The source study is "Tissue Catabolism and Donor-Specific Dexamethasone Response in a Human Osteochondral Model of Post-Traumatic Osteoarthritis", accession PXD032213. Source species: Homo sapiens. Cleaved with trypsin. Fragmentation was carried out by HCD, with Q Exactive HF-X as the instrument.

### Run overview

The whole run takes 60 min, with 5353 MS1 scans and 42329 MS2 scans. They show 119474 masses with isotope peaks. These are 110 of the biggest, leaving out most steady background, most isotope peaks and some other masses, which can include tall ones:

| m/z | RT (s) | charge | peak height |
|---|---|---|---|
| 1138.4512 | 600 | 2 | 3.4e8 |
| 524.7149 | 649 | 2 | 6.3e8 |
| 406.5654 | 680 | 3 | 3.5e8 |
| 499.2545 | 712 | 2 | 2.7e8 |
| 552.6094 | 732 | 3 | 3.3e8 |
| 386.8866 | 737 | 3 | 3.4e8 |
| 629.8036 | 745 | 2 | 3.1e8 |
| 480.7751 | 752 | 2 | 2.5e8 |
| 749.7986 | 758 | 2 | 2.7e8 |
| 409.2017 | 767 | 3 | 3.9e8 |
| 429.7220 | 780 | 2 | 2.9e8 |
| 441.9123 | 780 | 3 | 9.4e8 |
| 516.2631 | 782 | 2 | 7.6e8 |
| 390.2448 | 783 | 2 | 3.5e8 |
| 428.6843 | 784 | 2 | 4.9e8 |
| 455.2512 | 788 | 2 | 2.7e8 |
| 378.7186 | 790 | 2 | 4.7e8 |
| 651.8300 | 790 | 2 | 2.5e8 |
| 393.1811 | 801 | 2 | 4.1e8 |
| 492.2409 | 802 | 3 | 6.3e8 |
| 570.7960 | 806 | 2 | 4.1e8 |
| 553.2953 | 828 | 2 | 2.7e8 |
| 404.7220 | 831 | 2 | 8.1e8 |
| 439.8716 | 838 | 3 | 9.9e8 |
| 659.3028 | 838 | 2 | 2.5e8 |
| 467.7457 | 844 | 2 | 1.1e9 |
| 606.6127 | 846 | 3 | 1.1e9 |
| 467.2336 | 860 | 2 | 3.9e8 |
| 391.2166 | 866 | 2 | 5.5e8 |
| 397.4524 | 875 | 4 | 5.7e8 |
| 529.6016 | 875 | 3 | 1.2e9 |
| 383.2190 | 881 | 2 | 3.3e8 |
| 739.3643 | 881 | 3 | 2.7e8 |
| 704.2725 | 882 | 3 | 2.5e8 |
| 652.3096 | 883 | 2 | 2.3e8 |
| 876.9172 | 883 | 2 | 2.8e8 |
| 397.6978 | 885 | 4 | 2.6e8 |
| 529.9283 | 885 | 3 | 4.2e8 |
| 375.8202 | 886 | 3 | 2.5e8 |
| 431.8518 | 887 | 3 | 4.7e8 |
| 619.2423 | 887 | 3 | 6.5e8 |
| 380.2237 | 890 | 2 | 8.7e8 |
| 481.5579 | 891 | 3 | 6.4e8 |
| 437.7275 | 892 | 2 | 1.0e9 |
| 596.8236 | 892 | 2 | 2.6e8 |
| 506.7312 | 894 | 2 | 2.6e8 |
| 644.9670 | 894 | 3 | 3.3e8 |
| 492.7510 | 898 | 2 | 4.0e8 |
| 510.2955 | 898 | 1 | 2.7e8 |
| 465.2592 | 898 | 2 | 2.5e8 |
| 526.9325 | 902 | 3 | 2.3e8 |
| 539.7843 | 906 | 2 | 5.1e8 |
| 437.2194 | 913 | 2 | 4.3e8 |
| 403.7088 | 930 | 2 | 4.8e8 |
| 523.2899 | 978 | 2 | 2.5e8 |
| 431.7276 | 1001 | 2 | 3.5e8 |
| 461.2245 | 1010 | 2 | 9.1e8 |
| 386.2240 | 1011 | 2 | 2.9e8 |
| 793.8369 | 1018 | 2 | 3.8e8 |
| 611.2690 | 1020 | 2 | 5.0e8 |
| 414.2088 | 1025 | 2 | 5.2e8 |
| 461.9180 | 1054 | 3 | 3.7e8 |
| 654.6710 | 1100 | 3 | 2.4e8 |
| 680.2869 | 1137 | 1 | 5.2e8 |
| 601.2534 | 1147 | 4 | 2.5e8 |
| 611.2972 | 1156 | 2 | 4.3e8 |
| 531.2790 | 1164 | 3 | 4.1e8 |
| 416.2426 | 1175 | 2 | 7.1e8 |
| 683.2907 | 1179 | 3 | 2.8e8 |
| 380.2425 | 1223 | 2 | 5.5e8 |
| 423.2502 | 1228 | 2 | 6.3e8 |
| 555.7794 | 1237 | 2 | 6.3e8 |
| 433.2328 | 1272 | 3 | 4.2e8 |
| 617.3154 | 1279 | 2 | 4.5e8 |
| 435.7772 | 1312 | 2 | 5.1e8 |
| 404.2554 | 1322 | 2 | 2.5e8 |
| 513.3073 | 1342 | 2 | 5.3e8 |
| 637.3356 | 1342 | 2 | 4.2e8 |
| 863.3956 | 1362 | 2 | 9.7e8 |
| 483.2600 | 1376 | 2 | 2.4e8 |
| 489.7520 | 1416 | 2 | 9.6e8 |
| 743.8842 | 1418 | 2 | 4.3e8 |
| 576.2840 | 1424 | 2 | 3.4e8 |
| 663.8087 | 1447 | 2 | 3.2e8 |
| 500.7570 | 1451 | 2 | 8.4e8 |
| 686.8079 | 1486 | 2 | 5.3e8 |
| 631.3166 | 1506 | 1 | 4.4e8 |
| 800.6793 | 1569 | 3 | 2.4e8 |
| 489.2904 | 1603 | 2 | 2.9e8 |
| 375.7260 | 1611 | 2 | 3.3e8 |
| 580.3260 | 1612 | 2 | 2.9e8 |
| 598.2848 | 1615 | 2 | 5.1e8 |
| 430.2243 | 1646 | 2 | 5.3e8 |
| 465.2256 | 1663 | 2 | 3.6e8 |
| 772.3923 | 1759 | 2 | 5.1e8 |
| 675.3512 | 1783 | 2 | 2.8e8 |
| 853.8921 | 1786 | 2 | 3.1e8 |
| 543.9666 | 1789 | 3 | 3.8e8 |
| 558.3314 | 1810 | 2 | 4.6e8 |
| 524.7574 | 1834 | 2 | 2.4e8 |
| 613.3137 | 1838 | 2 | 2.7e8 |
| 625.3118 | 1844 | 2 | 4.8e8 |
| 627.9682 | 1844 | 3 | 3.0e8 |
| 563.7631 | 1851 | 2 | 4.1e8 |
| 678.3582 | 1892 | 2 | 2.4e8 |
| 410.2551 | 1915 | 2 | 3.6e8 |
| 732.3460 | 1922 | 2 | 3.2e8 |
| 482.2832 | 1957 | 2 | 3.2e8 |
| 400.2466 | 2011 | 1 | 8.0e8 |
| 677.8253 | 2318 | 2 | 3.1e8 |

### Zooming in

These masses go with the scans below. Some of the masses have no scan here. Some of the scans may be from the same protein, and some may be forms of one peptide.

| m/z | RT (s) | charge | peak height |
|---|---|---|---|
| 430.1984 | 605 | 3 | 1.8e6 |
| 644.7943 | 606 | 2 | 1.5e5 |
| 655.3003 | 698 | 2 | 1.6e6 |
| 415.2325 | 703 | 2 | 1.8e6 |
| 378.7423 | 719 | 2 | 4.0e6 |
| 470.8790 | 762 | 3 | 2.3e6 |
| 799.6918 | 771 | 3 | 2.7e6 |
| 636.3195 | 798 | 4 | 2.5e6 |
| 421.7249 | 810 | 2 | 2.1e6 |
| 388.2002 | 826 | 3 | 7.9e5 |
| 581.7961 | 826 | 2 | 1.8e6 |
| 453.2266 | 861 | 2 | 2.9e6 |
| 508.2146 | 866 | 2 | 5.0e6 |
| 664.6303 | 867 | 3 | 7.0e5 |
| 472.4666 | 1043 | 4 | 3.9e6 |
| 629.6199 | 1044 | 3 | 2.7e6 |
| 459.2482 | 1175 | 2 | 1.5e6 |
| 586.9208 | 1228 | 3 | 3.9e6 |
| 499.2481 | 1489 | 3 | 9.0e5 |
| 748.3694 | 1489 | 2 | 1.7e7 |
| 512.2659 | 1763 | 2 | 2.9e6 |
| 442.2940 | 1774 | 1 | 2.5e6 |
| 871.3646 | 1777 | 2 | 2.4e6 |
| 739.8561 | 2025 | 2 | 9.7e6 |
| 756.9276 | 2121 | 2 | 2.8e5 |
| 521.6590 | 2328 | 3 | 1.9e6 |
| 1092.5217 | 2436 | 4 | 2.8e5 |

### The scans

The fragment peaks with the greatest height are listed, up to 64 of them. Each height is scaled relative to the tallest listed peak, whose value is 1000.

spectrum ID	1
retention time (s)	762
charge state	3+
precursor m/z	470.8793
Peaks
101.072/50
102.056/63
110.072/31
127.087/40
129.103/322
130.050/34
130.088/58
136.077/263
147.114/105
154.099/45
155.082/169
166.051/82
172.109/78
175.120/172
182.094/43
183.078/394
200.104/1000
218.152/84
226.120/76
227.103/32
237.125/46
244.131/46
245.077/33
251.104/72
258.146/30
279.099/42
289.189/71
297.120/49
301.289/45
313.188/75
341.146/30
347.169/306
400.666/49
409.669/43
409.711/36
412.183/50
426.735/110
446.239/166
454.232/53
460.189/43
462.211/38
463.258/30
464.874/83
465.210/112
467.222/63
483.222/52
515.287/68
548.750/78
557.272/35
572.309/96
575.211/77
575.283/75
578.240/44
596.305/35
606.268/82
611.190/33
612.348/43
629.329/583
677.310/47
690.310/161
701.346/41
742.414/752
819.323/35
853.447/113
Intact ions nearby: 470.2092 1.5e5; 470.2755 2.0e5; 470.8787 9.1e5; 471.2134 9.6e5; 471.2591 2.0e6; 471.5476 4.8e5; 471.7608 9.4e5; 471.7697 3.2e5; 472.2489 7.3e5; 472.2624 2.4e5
Labelled peaks: [(101.072, "a(1)"), (102.056, "imm. E"), (136.077, "imm. Y"), (172.109, "a(2)"), (175.120, "y(1)"), (182.094, "b(2)-18"), (183.078, "b(2)-17"), (200.104, "b(2)"), (244.131, "int(DK)"), (245.077, "int(DE)"), (251.104, "int(DY-28)"), (279.099, "int(DY)"), (297.120, "b(3)-18"), (347.169, "y(3)"), (409.669, "b(7)-18(2+)"), (409.711, "y(7)(2+)"), (446.239, "y(4)"), (460.189, "b(4)-18"), (464.874, "precursor-18(3+)"), (465.210, "precursor-18(3+) isotope"), (467.222, "y(8)(2+)"), (548.750, "y(9)(2+)"), (557.272, "y(5)-18"), (575.211, "b(5)-18"), (575.283, "y(5)"), (606.268, "y(10)(2+)"), (690.310, "y(6)"), (819.323, "b(7)-17")]
First choice: QADYDKDEVGDR
Match confidence: 0.99
Probable second peptide in the scan: AQLGGPEAAK (2+, m/z 471.26): y(1) 147.114, y(2) 218.152, y(3) 289.189, b(3) 313.188, y(5) 515.287, y(6) 572.309, y(7) 629.329, y(8) 742.414

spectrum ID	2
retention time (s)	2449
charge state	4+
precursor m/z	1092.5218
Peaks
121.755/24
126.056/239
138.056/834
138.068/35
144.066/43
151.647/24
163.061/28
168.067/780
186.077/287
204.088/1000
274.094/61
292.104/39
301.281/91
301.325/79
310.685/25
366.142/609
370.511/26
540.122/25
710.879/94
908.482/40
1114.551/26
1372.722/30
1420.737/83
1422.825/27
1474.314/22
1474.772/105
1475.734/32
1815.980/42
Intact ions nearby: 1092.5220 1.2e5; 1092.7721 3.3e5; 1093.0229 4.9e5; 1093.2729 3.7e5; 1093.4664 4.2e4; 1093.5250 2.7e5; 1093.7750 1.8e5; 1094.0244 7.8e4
Labelled peaks: no ion series assigned
First choice: unassigned

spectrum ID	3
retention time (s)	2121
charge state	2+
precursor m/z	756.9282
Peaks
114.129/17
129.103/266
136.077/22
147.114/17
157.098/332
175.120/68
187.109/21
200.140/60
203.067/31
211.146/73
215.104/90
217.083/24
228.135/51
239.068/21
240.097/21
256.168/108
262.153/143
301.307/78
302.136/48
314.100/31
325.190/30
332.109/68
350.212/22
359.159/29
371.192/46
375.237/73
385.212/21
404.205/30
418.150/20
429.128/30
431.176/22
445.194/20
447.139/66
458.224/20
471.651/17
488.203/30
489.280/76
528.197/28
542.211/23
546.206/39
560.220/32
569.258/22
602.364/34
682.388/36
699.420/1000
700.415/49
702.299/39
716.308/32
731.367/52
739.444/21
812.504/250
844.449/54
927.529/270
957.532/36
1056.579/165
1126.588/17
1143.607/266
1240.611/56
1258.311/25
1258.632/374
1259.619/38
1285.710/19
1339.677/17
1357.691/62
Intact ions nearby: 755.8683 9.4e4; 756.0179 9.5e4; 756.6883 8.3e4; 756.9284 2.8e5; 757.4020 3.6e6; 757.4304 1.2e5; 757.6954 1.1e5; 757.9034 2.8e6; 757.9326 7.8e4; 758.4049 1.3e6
Labelled peaks: [(129.103, "y(1)-18"), (147.114, "y(1)"), (200.140, "a(2)"), (228.135, "b(2)"), (731.367, "y(6)"), (844.449, "y(7)"), (957.532, "y(8)"), (1285.710, "y(11)")]
First choice: NLNTLLLN(deam)NNQIK
Match confidence: 0.10
Also possible: NLNTLLLNN(deam)NQIK (confidence 0.10); NLNTLLLNNN(deam)QIK (confidence 0.10)
The peaks do not settle the modification site.

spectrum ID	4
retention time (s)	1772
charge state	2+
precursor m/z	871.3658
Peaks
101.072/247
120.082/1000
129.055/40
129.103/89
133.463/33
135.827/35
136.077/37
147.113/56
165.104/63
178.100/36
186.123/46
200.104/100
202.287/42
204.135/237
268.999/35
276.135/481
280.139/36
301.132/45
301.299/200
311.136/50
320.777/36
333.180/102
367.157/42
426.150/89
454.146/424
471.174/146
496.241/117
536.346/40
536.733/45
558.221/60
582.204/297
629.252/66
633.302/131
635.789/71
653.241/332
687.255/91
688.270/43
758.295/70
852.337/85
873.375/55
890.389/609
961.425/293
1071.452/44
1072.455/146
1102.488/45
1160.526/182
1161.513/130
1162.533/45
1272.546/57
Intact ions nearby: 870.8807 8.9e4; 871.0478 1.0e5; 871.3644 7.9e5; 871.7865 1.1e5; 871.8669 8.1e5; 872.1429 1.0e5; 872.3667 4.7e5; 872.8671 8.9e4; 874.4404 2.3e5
Labelled peaks: [(101.072, "imm. Q"), (120.082, "imm. F"), (129.103, "y(1)-18"), (136.077, "imm. Y"), (147.113, "y(1)"), (186.123, "y(2)-18"), (200.104, "int(QA)"), (204.135, "y(2)"), (276.135, "int(FQ)"), (301.132, "int(HY)"), (333.180, "y(3)"), (426.150, "a(3)"), (454.146, "b(3)"), (496.241, "y(4)"), (536.733, "y(9)-17(2+)"), (582.204, "b(4)"), (633.302, "y(5)"), (635.789, "y(11)-18(2+)"), (653.241, "b(5)"), (687.255, "int(PC(cam)HYE)"), (852.337, "b(7)"), (890.389, "y(7)"), (961.425, "y(8)"), (1072.455, "y(9)-17"), (1160.526, "y(10)")]
First choice: C(pyrocam)YFQAQAPC(cam)HYEGK
Match confidence: 0.70

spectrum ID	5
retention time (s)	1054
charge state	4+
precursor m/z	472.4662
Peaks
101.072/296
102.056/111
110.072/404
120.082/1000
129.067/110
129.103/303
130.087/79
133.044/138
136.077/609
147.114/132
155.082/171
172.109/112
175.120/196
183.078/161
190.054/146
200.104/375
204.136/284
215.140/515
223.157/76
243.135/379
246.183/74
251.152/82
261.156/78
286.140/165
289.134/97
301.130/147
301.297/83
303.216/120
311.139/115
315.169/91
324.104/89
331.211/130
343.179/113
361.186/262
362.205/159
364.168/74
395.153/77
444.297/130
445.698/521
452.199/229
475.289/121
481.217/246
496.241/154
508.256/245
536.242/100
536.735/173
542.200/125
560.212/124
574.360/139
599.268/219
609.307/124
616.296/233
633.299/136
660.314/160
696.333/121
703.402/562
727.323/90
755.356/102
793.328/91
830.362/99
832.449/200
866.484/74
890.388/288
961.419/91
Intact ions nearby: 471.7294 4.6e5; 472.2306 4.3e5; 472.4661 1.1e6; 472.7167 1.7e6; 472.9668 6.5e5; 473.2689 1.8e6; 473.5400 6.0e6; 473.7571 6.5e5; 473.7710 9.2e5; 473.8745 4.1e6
Labelled peaks: [(101.072, "imm. Q"), (102.056, "imm. E"), (110.072, "imm. H"), (120.082, "imm. F"), (129.103, "y(1)-18"), (130.087, "y(1)-17"), (133.044, "imm. C(cam)"), (136.077, "imm. Y"), (147.114, "y(1)"), (172.109, "int(QA-28)"), (200.104, "int(QA)"), (204.136, "y(2)"), (289.134, "b(2)"), (301.130, "int(HY)"), (311.139, "int(YF)"), (315.169, "y(3)-18"), (324.104, "int(C(cam)Y)"), (364.168, "b(5)(2+)"), (395.153, "int(PC(cam)H)"), (445.698, "y(7)(2+)"), (452.199, "b(3)"), (481.217, "y(8)(2+)"), (496.241, "y(4)"), (536.242, "y(9)-18(2+)"), (536.735, "y(9)-17(2+)"), (599.268, "b(4)"), (633.299, "y(5)"), (727.323, "b(5)"), (793.328, "y(6)"), (890.388, "y(7)"), (961.419, "y(8)")]
First choice: KC(cam)YFQAQAPC(cam)HYEGK
Match confidence: 0.99

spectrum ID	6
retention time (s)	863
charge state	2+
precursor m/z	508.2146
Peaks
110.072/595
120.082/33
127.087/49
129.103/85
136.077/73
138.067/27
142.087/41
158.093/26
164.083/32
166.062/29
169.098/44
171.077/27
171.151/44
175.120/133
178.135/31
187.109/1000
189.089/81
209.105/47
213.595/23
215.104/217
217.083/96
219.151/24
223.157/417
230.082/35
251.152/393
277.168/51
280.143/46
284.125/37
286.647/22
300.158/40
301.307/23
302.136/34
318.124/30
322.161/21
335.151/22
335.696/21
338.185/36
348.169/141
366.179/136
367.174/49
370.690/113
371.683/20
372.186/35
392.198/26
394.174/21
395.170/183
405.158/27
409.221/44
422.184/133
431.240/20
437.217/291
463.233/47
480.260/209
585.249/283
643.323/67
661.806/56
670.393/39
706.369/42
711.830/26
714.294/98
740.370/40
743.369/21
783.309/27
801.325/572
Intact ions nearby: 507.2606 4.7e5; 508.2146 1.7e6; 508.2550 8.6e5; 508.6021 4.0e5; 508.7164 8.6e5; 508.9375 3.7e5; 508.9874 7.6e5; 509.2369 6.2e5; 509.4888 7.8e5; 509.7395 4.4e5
Labelled peaks: [(136.077, "imm. Y"), (158.093, "y(1)-17"), (175.120, "y(1)"), (187.109, "a(2)"), (189.089, "int(SE-28)"), (215.104, "b(2)"), (217.083, "int(SE)"), (284.125, "b(3)-18"), (302.136, "b(3)"), (318.124, "y(2)-17"), (335.151, "y(2)"), (405.158, "y(3)-17"), (422.184, "y(3)"), (585.249, "y(4)"), (714.294, "y(5)"), (783.309, "y(6)-18"), (801.325, "y(6)")]
First choice: DVSEYSC(cam)R
Match confidence: 0.99

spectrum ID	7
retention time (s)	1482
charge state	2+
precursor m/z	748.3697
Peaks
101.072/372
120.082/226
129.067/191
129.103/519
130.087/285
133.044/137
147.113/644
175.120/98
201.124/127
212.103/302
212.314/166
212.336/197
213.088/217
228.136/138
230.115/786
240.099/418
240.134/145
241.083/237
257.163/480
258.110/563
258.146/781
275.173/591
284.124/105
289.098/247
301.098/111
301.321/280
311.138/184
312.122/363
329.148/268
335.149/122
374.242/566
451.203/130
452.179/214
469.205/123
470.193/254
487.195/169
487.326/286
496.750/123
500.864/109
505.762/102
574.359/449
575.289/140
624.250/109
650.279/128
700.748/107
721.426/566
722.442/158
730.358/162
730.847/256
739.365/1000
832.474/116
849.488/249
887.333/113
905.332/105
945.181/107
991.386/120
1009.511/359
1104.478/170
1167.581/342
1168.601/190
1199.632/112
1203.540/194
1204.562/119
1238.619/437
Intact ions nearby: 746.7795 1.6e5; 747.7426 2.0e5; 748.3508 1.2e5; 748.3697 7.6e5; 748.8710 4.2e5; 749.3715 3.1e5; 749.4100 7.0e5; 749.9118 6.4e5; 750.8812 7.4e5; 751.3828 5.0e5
Labelled peaks: [(101.072, "a(1)"), (120.082, "imm. F"), (129.067, "int(AG)"), (129.103, "y(1)-18"), (130.087, "y(1)-17"), (133.044, "imm. C(cam)"), (147.113, "y(1)"), (201.124, "int(SL)"), (228.136, "int(VQ)"), (230.115, "a(2)"), (240.099, "b(2)-18"), (241.083, "b(2)-17"), (257.163, "y(2)-18"), (258.110, "b(2)"), (258.146, "y(2)-17"), (275.173, "y(2)"), (289.098, "int(C(cam)Q)"), (311.138, "b(3)-18"), (312.122, "b(3)-17"), (329.148, "b(3)"), (374.242, "y(3)"), (469.205, "b(5)-18"), (470.193, "b(5)-17"), (487.326, "y(4)"), (496.750, "y(8)-17(2+)"), (574.359, "y(5)"), (575.289, "y(10)-18(2+)"), (721.426, "y(6)"), (739.365, "precursor-18(2+)"), (849.488, "y(7)"), (1009.511, "y(8)"), (1104.478, "b(10)-18"), (1167.581, "y(10)"), (1203.540, "b(11)-18"), (1238.619, "y(11)")]
First choice: QEAGTC(cam)QFSLVQK
Match confidence: 0.99

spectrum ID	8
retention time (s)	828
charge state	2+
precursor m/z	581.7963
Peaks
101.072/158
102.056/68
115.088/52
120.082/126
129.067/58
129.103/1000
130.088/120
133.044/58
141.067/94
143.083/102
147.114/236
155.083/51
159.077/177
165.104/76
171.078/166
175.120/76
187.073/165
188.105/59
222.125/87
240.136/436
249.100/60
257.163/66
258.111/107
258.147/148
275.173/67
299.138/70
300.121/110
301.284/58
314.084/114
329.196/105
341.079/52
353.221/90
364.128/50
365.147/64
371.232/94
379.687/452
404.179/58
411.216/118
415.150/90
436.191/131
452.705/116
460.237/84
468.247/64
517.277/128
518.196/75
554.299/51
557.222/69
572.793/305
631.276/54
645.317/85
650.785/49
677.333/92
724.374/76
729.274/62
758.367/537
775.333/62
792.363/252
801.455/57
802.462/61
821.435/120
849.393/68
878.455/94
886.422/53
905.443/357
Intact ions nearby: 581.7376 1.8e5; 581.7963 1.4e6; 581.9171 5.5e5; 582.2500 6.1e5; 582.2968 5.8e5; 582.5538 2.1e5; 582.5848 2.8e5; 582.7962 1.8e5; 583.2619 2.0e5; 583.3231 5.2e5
Labelled peaks: [(101.072, "imm. Q"), (102.056, "a(1)"), (129.103, "y(1)-18"), (130.088, "y(1)-17"), (133.044, "imm. C(cam)"), (147.114, "y(1)"), (240.136, "b(2)-18"), (257.163, "y(2)-18"), (258.147, "b(2)"), (275.173, "y(2)"), (353.221, "b(3)-18"), (371.232, "b(3)"), (468.247, "b(4)-18"), (517.277, "y(8)(2+)"), (518.196, "int(LDC(cam)E)"), (572.793, "precursor-18(2+)"), (677.333, "y(5)"), (775.333, "b(6)"), (792.363, "y(6)"), (905.443, "y(7)")]
First choice: EKLDC(cam)ELQK
Match confidence: 0.99

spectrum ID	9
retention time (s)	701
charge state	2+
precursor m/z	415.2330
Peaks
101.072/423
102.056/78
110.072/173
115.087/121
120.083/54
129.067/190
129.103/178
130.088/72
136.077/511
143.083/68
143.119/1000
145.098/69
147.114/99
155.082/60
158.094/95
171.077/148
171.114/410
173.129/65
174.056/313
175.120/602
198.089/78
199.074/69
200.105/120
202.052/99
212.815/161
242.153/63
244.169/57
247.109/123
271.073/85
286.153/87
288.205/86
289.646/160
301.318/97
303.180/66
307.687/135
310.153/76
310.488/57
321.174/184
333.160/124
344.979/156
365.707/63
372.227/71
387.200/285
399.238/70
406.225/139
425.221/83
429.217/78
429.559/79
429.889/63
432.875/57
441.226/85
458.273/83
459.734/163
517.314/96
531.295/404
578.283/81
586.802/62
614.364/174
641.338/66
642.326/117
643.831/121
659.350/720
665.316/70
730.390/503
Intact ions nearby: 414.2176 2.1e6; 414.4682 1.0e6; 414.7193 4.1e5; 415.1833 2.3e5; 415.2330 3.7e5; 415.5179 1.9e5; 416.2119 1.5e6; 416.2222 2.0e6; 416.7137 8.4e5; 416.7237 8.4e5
Labelled peaks: [(101.072, "imm. Q"), (143.119, "a(2)"), (158.094, "y(1)-17"), (171.114, "b(2)"), (175.120, "y(1)"), (200.105, "int(AQ)"), (242.153, "int(QL)"), (288.205, "y(2)"), (321.174, "y(5)-18(2+)"), (399.238, "y(3)-17"), (406.225, "precursor-18(2+)"), (531.295, "y(4)"), (641.338, "y(5)-18"), (642.326, "y(5)-17"), (659.350, "y(5)"), (730.390, "y(6)")]
First choice: VAQDQLR
Match confidence: 0.95

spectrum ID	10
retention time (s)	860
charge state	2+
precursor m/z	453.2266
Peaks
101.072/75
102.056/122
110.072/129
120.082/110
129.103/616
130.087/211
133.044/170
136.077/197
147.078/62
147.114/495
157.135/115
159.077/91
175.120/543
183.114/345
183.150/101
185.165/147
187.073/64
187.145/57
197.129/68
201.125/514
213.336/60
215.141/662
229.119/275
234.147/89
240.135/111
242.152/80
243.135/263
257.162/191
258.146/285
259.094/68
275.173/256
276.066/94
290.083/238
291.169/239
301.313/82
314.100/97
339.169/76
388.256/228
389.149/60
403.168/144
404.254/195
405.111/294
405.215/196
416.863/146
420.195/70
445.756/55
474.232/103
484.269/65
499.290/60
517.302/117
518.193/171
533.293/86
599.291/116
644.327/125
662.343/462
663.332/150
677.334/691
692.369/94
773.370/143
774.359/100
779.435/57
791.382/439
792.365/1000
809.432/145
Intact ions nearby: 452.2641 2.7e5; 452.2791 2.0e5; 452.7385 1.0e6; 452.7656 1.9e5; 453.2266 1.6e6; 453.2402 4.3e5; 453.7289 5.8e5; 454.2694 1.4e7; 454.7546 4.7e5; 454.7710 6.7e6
Against scan 8, this peptide measures about 257.14 Da lighter. Shared peaks include scan 8's y(1), y(2), y(5) and y(6). Moved by the same mass: scan 8's b(6) to 518.193 (b(4) here).
Labelled peaks: [(101.072, "imm. Q"), (102.056, "imm. E"), (129.103, "y(1)-18"), (130.087, "y(1)-17"), (133.044, "imm. C(cam)"), (147.114, "y(1)"), (201.125, "a(2)"), (229.119, "b(2)"), (257.162, "y(2)-18"), (258.146, "y(2)-17"), (275.173, "y(2)"), (339.169, "y(5)(2+)"), (388.256, "y(3)"), (389.149, "b(3)"), (403.168, "int(C(cam)EL)"), (405.111, "int(DC(cam)E)"), (499.290, "y(4)-18"), (517.302, "y(4)"), (518.193, "b(4)"), (677.334, "y(5)"), (774.359, "y(6)-18"), (792.365, "y(6)")]
First choice: LDC(cam)ELQK
Match confidence: 0.99

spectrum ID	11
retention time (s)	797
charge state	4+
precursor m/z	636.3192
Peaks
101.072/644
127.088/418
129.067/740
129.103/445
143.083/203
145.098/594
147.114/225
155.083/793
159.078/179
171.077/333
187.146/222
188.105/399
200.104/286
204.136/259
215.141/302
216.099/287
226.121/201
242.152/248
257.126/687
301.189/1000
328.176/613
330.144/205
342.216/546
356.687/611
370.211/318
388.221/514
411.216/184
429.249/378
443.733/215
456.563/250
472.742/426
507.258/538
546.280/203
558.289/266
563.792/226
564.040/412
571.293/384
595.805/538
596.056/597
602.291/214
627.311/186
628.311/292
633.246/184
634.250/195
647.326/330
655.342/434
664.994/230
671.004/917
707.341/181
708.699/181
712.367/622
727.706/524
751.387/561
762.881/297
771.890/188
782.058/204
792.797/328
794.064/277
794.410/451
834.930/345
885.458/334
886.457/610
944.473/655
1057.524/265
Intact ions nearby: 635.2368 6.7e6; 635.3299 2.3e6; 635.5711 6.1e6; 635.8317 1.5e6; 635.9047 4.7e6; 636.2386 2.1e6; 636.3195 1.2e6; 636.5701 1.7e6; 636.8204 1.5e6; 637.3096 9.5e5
Labelled peaks: no ion series assigned
First choice: no peptide assigned

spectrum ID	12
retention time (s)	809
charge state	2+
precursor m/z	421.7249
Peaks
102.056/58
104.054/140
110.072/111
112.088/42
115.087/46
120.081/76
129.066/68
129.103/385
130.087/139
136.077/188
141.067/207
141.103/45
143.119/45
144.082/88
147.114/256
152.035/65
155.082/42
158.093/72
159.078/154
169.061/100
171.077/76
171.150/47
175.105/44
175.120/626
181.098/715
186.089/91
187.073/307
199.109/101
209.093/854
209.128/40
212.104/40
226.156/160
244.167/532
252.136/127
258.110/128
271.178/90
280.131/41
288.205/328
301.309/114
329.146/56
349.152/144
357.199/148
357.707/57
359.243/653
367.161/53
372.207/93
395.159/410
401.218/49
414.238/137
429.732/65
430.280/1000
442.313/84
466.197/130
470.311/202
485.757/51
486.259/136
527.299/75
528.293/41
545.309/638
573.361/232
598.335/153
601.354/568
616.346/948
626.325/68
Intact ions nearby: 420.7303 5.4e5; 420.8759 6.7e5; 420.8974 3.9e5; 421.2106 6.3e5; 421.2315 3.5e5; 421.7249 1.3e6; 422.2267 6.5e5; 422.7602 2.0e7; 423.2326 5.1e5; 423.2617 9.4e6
Labelled peaks: [(102.056, "a(1)"), (112.088, "imm. R-17"), (158.093, "y(1)-17"), (159.078, "int(AD-28)"), (175.120, "y(1)"), (187.073, "int(AD)"), (199.109, "a(2)"), (209.093, "b(2)-18"), (258.110, "int(ADA)"), (271.178, "y(2)-17"), (280.131, "b(3)-18"), (288.205, "y(2)"), (329.146, "int(ADAA)"), (357.199, "y(7)(2+)"), (359.243, "y(3)"), (395.159, "b(4)-18"), (430.280, "y(4)"), (466.197, "b(5)-18"), (527.299, "y(5)-18"), (545.309, "y(5)"), (598.335, "y(6)-18"), (616.346, "y(6)")]
First choice: EPADAAIR
Match confidence: 0.99

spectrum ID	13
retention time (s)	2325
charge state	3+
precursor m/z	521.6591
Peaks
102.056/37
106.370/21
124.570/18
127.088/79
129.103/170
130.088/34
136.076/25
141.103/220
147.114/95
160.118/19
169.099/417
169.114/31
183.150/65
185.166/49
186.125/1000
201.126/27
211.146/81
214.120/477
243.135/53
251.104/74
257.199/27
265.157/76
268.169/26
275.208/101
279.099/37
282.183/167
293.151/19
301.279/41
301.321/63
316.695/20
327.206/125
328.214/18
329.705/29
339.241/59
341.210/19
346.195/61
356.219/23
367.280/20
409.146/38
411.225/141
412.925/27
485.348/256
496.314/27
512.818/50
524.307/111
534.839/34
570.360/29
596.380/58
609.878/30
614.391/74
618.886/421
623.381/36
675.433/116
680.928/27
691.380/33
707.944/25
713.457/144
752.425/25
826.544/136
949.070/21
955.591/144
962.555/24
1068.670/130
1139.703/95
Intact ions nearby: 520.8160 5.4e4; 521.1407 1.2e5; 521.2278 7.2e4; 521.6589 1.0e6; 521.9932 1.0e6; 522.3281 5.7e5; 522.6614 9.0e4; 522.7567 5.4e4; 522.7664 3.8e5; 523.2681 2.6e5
Labelled peaks: [(102.056, "imm. E"), (129.103, "y(1)-18"), (130.088, "y(1)-17"), (141.103, "int(PA-28)"), (147.114, "y(1)"), (169.099, "int(PA)"), (183.150, "int(IP-28)"), (186.125, "a(2)"), (211.146, "int(IP)"), (214.120, "b(2)"), (243.135, "int(LE)"), (257.199, "y(2)-18"), (275.208, "y(2)"), (282.183, "int(IPA)"), (327.206, "b(3)"), (339.241, "int(PIK)"), (356.219, "int(LEL)"), (411.225, "int(PALE)"), (412.925, "y(11)(3+)"), (485.348, "y(4)"), (524.307, "int(PALEL)"), (534.839, "y(9)(2+)"), (570.360, "y(10)(2+)"), (596.380, "y(5)-18"), (609.878, "y(11)-18(2+)"), (614.391, "y(5)"), (618.886, "y(11)(2+)"), (623.381, "int(PALELV)"), (675.433, "y(12)(2+)"), (713.457, "y(6)"), (826.544, "y(7)"), (955.591, "y(8)"), (1068.670, "y(9)"), (1139.703, "y(10)")]
First choice: NVIPALELVEPIKK
Match confidence: 0.99

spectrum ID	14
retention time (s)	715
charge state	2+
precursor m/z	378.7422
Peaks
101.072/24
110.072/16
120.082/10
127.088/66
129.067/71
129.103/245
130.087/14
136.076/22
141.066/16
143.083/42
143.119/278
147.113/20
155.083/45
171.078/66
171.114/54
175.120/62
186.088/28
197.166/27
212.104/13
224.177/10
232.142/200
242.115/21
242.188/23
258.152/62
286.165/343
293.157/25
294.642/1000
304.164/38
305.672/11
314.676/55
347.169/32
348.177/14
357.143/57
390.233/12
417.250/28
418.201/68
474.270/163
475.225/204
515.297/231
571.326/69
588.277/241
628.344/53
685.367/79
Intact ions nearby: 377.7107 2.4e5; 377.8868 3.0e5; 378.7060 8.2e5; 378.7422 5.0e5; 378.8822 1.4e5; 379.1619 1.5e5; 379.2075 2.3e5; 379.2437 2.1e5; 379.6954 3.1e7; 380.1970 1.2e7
Labelled peaks: [(175.120, "y(1)"), (224.177, "b(2)-18"), (232.142, "y(2)"), (242.188, "b(2)"), (258.152, "y(5)(2+)"), (515.297, "y(5)")]
First choice: KIPSVGR
Match confidence: 0.85

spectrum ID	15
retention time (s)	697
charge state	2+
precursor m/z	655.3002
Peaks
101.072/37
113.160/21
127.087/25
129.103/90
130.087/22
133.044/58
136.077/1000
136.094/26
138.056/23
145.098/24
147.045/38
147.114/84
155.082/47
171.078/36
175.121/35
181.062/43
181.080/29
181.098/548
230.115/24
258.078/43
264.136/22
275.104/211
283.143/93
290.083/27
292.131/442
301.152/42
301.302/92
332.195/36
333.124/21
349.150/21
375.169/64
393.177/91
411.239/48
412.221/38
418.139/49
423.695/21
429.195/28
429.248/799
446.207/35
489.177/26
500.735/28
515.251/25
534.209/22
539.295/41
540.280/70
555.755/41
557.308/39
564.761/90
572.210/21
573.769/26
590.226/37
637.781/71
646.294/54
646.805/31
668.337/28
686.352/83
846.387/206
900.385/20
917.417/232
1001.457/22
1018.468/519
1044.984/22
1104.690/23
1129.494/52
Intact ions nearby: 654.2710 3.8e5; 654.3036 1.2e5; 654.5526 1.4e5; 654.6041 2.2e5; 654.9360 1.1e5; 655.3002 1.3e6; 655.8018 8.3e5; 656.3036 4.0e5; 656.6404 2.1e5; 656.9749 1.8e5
Labelled peaks: [(101.072, "imm. Q"), (127.087, "int(PG-28)"), (129.103, "y(1)-18"), (130.087, "y(1)-17"), (133.044, "imm. C(cam)"), (136.077, "imm. Y"), (147.114, "y(1)"), (155.082, "int(PG)"), (230.115, "int(QT)"), (264.136, "a(2)"), (275.104, "b(2)-17"), (283.143, "int(QPG)"), (290.083, "int(C(cam)E)"), (292.131, "b(2)"), (301.152, "int(QTA)"), (332.195, "y(3)"), (333.124, "int(TAC(cam))"), (375.169, "b(3)-18"), (393.177, "b(3)"), (411.239, "y(4)-18"), (412.221, "y(4)-17"), (418.139, "int(C(cam)EQ)"), (423.695, "y(7)(2+)"), (429.248, "y(4)"), (446.207, "b(4)-18"), (489.177, "int(AC(cam)EQ)"), (500.735, "y(9)-18(2+)"), (540.280, "y(5)-17"), (557.308, "y(5)"), (564.761, "y(10)-18(2+)"), (573.769, "y(10)(2+)"), (646.294, "precursor-18(2+)"), (668.337, "y(6)-18"), (686.352, "y(6)"), (846.387, "y(7)"), (900.385, "y(8)-17"), (917.417, "y(8)"), (1018.468, "y(9)"), (1129.494, "y(10)-17")]
First choice: YQTAC(cam)EQPGQK
Match confidence: 0.99

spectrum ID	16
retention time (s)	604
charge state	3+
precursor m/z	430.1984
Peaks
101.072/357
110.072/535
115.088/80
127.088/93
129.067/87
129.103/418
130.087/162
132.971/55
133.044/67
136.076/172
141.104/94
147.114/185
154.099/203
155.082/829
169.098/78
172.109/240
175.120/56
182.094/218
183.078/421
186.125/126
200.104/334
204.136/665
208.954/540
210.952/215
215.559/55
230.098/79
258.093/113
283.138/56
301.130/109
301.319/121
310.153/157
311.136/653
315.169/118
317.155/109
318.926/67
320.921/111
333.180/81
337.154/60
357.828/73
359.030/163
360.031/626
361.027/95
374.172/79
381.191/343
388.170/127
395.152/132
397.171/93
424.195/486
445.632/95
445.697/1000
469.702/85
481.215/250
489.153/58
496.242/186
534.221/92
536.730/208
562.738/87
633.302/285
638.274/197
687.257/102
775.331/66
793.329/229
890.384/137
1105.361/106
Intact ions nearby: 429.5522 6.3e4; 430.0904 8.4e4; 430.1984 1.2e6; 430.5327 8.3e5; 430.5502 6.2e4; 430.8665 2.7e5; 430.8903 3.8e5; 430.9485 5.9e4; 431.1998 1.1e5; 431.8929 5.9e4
Against scan 5, this peptide measures about 598.26 Da lighter. The peaks in common include that scan's y(1), y(2), y(5), y(7), y(7)(2+) and y(8)(2+).
Labelled peaks: [(101.072, "a(1)"), (110.072, "imm. H"), (129.103, "y(1)-18"), (130.087, "y(1)-17"), (133.044, "imm. C(cam)"), (136.076, "imm. Y"), (141.104, "int(AP-28)"), (147.114, "y(1)"), (169.098, "int(AP)"), (172.109, "a(2)"), (182.094, "b(2)-18"), (183.078, "b(2)-17"), (186.125, "y(2)-18"), (200.104, "b(2)"), (204.136, "y(2)"), (230.098, "int(PC(cam)-28)"), (258.093, "int(PC(cam))"), (301.130, "int(HY)"), (310.153, "b(3)-18"), (311.136, "b(3)-17"), (315.169, "y(3)-18"), (317.155, "y(5)(2+)"), (333.180, "y(3)"), (381.191, "b(4)-18"), (388.170, "b(7)-18(2+)"), (395.152, "int(PC(cam)H)"), (397.171, "b(7)(2+)"), (424.195, "precursor-18(3+)"), (445.697, "y(7)(2+)"), (469.702, "b(8)-18(2+)"), (481.215, "y(8)(2+)"), (534.221, "b(9)-18(2+)"), (536.730, "y(9)-17(2+)"), (562.738, "b(10)-18(2+)"), (633.302, "y(5)"), (638.274, "b(6)-18"), (687.257, "int(PC(cam)HYE)"), (775.331, "b(7)-18"), (890.384, "y(7)")]
First choice: QAQAPC(cam)HYEGK
Match confidence: 0.99

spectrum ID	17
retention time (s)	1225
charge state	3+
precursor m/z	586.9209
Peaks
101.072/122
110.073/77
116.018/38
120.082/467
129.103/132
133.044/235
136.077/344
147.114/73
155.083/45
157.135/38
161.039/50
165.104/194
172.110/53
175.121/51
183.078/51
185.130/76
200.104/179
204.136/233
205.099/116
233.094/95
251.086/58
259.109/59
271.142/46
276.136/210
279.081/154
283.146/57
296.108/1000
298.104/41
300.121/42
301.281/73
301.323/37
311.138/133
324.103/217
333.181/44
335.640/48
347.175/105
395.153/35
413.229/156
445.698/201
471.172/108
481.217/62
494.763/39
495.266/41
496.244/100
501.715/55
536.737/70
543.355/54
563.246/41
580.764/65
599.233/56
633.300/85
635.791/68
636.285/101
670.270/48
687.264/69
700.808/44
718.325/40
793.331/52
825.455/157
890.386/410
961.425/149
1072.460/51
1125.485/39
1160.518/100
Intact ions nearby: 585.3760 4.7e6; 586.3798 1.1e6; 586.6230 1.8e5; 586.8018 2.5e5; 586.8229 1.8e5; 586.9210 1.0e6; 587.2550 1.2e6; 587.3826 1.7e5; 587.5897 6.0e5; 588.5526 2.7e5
Compared with scan 5, this peptide measures about 128.09 Da lighter. The peaks in common include scan 5's y(2), y(4), y(5), y(6), y(7), y(7)(2+), y(8) and y(8)(2+). Shifted by that mass: that scan's b(3) to 324.103 (b(2) here), b(4) to 471.172 (b(3) here), b(5) to 599.233 (b(4) here).
Labelled peaks: [(101.072, "imm. Q"), (110.073, "imm. H"), (120.082, "imm. F"), (129.103, "y(1)-18"), (133.044, "a(1)"), (136.077, "imm. Y"), (147.114, "y(1)"), (172.110, "int(QA-28)"), (200.104, "int(QA)"), (204.136, "y(2)"), (271.142, "int(AQA)"), (276.136, "int(FQ)"), (296.108, "a(2)"), (324.103, "b(2)"), (333.181, "y(3)"), (347.175, "int(FQA)"), (395.153, "int(PC(cam)H)"), (445.698, "y(7)(2+)"), (471.172, "b(3)"), (481.217, "y(8)(2+)"), (496.244, "y(4)"), (536.737, "y(9)-17(2+)"), (580.764, "y(10)(2+)"), (599.233, "b(4)"), (633.300, "y(5)"), (635.791, "y(11)-18(2+)"), (636.285, "y(11)-17(2+)"), (670.270, "b(5)"), (687.264, "int(PC(cam)HYE)"), (718.325, "y(12)(2+)"), (793.331, "y(6)"), (890.386, "y(7)"), (961.425, "y(8)"), (1072.460, "y(9)-17"), (1160.518, "y(10)")]
First choice: C(cam)YFQAQAPC(cam)HYEGK
Match confidence: 0.99

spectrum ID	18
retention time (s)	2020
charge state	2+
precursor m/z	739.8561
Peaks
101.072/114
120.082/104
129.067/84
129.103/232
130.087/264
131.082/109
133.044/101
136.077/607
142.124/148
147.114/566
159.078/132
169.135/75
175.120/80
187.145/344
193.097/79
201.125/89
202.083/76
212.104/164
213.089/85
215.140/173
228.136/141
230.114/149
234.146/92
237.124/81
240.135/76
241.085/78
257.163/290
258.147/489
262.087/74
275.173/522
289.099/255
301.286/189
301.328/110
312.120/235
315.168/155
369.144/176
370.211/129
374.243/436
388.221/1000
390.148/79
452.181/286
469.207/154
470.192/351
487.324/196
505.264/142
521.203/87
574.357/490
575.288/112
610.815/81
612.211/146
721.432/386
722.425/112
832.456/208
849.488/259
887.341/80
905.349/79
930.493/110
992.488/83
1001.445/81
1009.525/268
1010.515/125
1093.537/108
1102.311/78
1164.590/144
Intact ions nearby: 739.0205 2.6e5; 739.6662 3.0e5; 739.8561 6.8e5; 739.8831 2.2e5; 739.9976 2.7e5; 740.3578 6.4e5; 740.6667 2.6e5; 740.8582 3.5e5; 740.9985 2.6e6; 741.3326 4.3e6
Against scan 7, the neutral mass is about 17.03 Da lighter. The peaks in common include that scan's y(1), y(2), y(3), y(4), y(5), y(6), y(7) and y(8). Shifted by that mass: scan 7's b(2) to 241.085, b(3) to 312.120.
Labelled peaks: [(101.072, "imm. Q"), (120.082, "imm. F"), (129.067, "int(AG)"), (129.103, "y(1)-18"), (130.087, "y(1)-17"), (131.082, "int(GT-28)"), (133.044, "imm. C(cam)"), (147.114, "y(1)"), (159.078, "int(GT)"), (201.125, "int(SL)"), (212.104, "int(AGT-18)"), (213.089, "a(2)"), (228.136, "int(VQ)"), (230.114, "int(AGT)"), (241.085, "b(2)"), (257.163, "y(2)-18"), (258.147, "y(2)-17"), (262.087, "int(TC(cam))"), (275.173, "y(2)"), (289.099, "int(C(cam)Q)"), (312.120, "b(3)"), (369.144, "b(4)"), (374.243, "y(3)"), (390.148, "int(TC(cam)Q)"), (452.181, "b(5)-18"), (470.192, "b(5)"), (487.324, "y(4)"), (505.264, "y(8)(2+)"), (574.357, "y(5)"), (575.288, "y(10)-18(2+)"), (610.815, "y(11)-18(2+)"), (612.211, "b(6)-18"), (721.432, "y(6)"), (832.456, "y(7)-17"), (849.488, "y(7)"), (887.341, "b(8)-18"), (905.349, "b(8)"), (992.488, "y(8)-17"), (1009.525, "y(8)"), (1093.537, "y(9)-17")]
First choice: (pyro)-QEAGTC(cam)QFSLVQK
Match confidence: 0.99

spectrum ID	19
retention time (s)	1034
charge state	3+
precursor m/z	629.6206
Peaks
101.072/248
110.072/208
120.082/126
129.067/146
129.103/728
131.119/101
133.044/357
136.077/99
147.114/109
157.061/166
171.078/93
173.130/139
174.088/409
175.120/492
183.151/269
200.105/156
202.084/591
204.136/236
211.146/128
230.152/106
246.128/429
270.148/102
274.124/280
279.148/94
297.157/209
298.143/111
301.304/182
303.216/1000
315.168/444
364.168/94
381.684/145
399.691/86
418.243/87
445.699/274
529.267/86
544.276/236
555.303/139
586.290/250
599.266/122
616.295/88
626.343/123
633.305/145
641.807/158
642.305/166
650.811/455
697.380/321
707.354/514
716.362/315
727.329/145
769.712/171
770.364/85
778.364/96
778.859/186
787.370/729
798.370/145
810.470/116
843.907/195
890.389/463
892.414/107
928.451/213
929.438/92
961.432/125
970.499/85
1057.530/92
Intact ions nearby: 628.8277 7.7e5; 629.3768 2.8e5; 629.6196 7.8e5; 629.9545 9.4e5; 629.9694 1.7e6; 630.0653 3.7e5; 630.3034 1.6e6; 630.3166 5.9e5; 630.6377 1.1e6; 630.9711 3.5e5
The same neutral mass as scan 5, in a different charge state and at about the same time. Recurring here: that scan's b(5), b(5)(2+), y(1), y(2), y(5), y(7), y(7)(2+) and y(8).
Labelled peaks: [(101.072, "imm. Q"), (110.072, "imm. H"), (120.082, "imm. F"), (129.103, "y(1)-18"), (133.044, "imm. C(cam)"), (136.077, "imm. Y"), (147.114, "y(1)"), (204.136, "y(2)"), (315.168, "y(3)-18"), (364.168, "b(5)(2+)"), (399.691, "b(6)(2+)"), (445.699, "y(7)(2+)"), (599.266, "b(4)"), (633.305, "y(5)"), (727.329, "b(5)"), (798.370, "b(6)"), (890.389, "y(7)"), (961.432, "y(8)")]
First choice: KC(cam)YFQAQAPC(cam)HYEGK
Match confidence: 0.99

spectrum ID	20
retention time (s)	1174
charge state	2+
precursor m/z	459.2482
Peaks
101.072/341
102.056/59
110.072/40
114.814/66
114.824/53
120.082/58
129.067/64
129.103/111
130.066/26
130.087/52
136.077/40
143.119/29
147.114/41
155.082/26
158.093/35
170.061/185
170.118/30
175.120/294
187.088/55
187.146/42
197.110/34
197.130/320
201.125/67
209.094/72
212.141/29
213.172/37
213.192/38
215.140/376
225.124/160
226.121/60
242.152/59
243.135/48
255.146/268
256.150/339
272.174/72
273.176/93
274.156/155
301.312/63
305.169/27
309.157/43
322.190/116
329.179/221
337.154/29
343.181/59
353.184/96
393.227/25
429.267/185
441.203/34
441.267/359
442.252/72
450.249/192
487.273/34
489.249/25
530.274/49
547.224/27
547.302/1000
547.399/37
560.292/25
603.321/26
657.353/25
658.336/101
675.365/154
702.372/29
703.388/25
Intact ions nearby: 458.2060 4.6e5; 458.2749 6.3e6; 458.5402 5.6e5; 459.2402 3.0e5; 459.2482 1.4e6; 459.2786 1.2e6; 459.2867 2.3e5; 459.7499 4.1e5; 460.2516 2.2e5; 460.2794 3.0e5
Labelled peaks: [(101.072, "imm. Q"), (102.056, "a(1)"), (120.082, "imm. F"), (129.067, "int(GA)"), (155.082, "int(PG)"), (158.093, "y(1)-17"), (175.120, "y(1)"), (215.140, "a(2)"), (225.124, "b(2)-18"), (226.121, "int(QP)"), (242.152, "int(IQ)"), (243.135, "b(2)"), (274.156, "y(5)(2+)"), (322.190, "y(2)"), (353.184, "b(3)-18"), (393.227, "y(3)"), (450.249, "y(4)"), (530.274, "y(5)-17"), (547.302, "y(5)"), (658.336, "y(6)-17"), (675.365, "y(6)")]
First choice: EIQPGAFR
Match confidence: 0.99

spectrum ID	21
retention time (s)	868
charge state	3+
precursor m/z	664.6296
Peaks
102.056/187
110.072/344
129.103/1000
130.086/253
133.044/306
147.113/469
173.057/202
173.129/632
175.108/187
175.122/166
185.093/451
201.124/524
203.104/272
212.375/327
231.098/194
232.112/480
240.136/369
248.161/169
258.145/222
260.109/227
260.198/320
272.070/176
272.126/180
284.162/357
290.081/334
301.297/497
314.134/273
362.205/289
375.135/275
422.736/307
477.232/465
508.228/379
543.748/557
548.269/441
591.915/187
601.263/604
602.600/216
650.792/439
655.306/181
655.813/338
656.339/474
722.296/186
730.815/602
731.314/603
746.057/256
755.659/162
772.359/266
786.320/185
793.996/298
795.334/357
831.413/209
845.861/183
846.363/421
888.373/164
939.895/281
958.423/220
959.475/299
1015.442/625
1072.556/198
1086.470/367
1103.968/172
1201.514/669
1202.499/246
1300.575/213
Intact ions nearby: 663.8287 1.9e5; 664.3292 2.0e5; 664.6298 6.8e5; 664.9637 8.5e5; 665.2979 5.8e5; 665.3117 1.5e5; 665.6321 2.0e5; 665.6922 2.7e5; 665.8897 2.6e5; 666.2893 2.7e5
Labelled peaks: [(102.056, "imm. E"), (110.072, "imm. H"), (129.103, "y(1)-18"), (130.086, "y(1)-17"), (133.044, "imm. C(cam)"), (147.113, "y(1)"), (173.129, "a(2)"), (175.108, "int(TT-28)"), (185.093, "int(TT-18)"), (201.124, "b(2)"), (203.104, "int(TT)"), (231.098, "int(TE)"), (232.112, "int(C(cam)V-28)"), (248.161, "y(2)"), (260.109, "int(C(cam)V)"), (272.070, "int(EC(cam)-18)"), (284.162, "b(3)-18"), (290.081, "int(EC(cam))"), (362.205, "y(3)"), (375.135, "int(C(cam)VD)"), (477.232, "y(4)"), (508.228, "y(10)(2+)"), (543.748, "y(11)(2+)"), (548.269, "y(5)"), (601.263, "y(12)(2+)"), (650.792, "y(13)(2+)"), (722.296, "y(14)-17(2+)"), (730.815, "y(14)(2+)"), (731.314, "y(14)(2+) isotope"), (772.359, "y(7)"), (786.320, "y(15)-18(2+)"), (795.334, "y(15)(2+)"), (845.861, "y(16)(2+)"), (888.373, "b(8)-18"), (939.895, "y(18)(2+)"), (958.423, "y(9)"), (1015.442, "y(10)"), (1086.470, "y(11)"), (1201.514, "y(12)"), (1202.499, "b(12)-18"), (1300.575, "y(13)")]
First choice: LSTTEC(cam)VDAGGESHAN(deam)NTK
Match confidence: 0.90
Also possible: LSTTEC(cam)VDAGGESHANN(deam)TK (confidence 0.10)
The peaks do not settle the modification site.

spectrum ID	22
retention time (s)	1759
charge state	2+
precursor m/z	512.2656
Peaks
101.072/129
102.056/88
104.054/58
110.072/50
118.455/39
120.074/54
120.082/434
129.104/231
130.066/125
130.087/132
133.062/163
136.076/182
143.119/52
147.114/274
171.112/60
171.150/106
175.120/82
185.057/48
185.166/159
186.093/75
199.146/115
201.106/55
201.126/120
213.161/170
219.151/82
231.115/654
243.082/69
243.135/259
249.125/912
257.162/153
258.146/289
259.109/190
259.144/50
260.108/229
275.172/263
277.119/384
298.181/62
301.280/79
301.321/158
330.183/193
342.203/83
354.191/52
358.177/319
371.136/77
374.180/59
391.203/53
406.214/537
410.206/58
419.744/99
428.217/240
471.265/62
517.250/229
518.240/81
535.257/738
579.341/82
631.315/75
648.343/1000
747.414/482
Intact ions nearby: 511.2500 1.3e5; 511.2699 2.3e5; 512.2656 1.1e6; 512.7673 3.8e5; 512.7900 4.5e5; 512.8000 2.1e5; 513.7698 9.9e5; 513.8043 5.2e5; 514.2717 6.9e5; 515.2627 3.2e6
Labelled peaks: [(101.072, "imm. Q"), (102.056, "a(1)"), (104.054, "imm. M"), (120.082, "imm. F"), (129.104, "y(1)-18"), (130.087, "y(1)-17"), (147.114, "y(1)"), (185.166, "int(VL-28)"), (213.161, "int(VL)"), (243.135, "int(LE)"), (249.125, "a(2)"), (257.162, "y(2)-18"), (258.146, "y(2)-17"), (259.109, "b(2)-18"), (260.108, "int(MQ)"), (275.172, "y(2)"), (277.119, "b(2)"), (342.203, "int(VLE)"), (358.177, "b(3)-18"), (406.214, "y(3)"), (471.265, "b(4)-18"), (517.250, "y(4)-18"), (535.257, "y(4)"), (631.315, "y(5)-17"), (648.343, "y(5)"), (747.414, "y(6)")]
First choice: EFVLEMQK
Match confidence: 0.99

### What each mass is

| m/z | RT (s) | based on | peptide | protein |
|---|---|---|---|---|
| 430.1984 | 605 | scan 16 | QAQAPC(cam)HYEGK | MSMP |
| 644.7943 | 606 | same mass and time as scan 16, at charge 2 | QAQAPC(cam)HYEGK | MSMP |
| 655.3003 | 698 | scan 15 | YQTAC(cam)EQPGQK | SULF1 |
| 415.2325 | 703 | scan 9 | VAQDQLR | MAN1A1 |
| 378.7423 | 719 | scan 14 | KIPSVGR | PXDN |
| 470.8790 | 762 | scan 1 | QADYDKDEVGDR | THBS2 |
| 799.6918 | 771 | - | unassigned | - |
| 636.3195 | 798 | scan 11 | unassigned | - |
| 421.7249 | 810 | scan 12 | EPADAAIR | MAN1A1 |
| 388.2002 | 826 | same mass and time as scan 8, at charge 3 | EKLDC(cam)ELQK | CLSTN1 |
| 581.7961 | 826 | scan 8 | EKLDC(cam)ELQK | CLSTN1 |
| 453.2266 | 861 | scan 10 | LDC(cam)ELQK | CLSTN1 (or a close relative) |
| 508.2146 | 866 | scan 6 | DVSEYSC(cam)R | SOST |
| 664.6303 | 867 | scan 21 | LSTTEC(cam)VDAGGESHAN(deam)NTK (site uncertain) | PXDN |
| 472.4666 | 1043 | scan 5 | KC(cam)YFQAQAPC(cam)HYEGK | MSMP |
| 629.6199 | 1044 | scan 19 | KC(cam)YFQAQAPC(cam)HYEGK | MSMP |
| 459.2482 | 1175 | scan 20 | EIQPGAFR | PXDN |
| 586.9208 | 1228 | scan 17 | C(cam)YFQAQAPC(cam)HYEGK | MSMP |
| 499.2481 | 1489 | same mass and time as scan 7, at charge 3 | QEAGTC(cam)QFSLVQK | MSMP |
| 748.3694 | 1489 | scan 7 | QEAGTC(cam)QFSLVQK | MSMP |
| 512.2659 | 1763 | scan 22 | EFVLEMQK | PXDN |
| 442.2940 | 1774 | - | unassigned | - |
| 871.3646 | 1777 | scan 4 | C(pyrocam)YFQAQAPC(cam)HYEGK (uncertain) | MSMP, if the peptide is right |
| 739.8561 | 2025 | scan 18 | (pyro)-QEAGTC(cam)QFSLVQK | MSMP |
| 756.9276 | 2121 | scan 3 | NLNTLLLN(deam)NNQIK (only a guess) | PXDN, if the peptide is right |
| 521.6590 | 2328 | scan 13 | NVIPALELVEPIKK | PSAP |
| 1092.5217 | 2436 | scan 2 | unassigned | - |

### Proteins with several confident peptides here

- Scans 5, 7, 16, 17, 18 and 19: 4 peptides of Prostate-associated microseminoprotein (MSMP, Q1L6U9). These scans cover residues 37-51 and 95-107 of its 139 residues. Scan 4 may belong here too.
- Scans 8 and 10: 2 peptides of Calsyntenin-1 (CLSTN1, O94985). These scans cover residues 114-122 of its 981 residues. 1 of the peptides could also come from a close relative.
- Scans 9 and 12: 2 peptides of Mannosyl-oligosaccharide 1,2-alpha-mannosidase IA (MAN1A1, P33908). These scans cover residues 157-163 and 186-193 of its 653 residues.
- Scans 14, 20, 21 and 22: 4 peptides of Peroxidasin homolog (PXDN, Q92626). These scans cover residues 76-83, 1355-1361, 1387-1394 and 1410-1428 of its 1479 residues. Scan 3 may belong here too.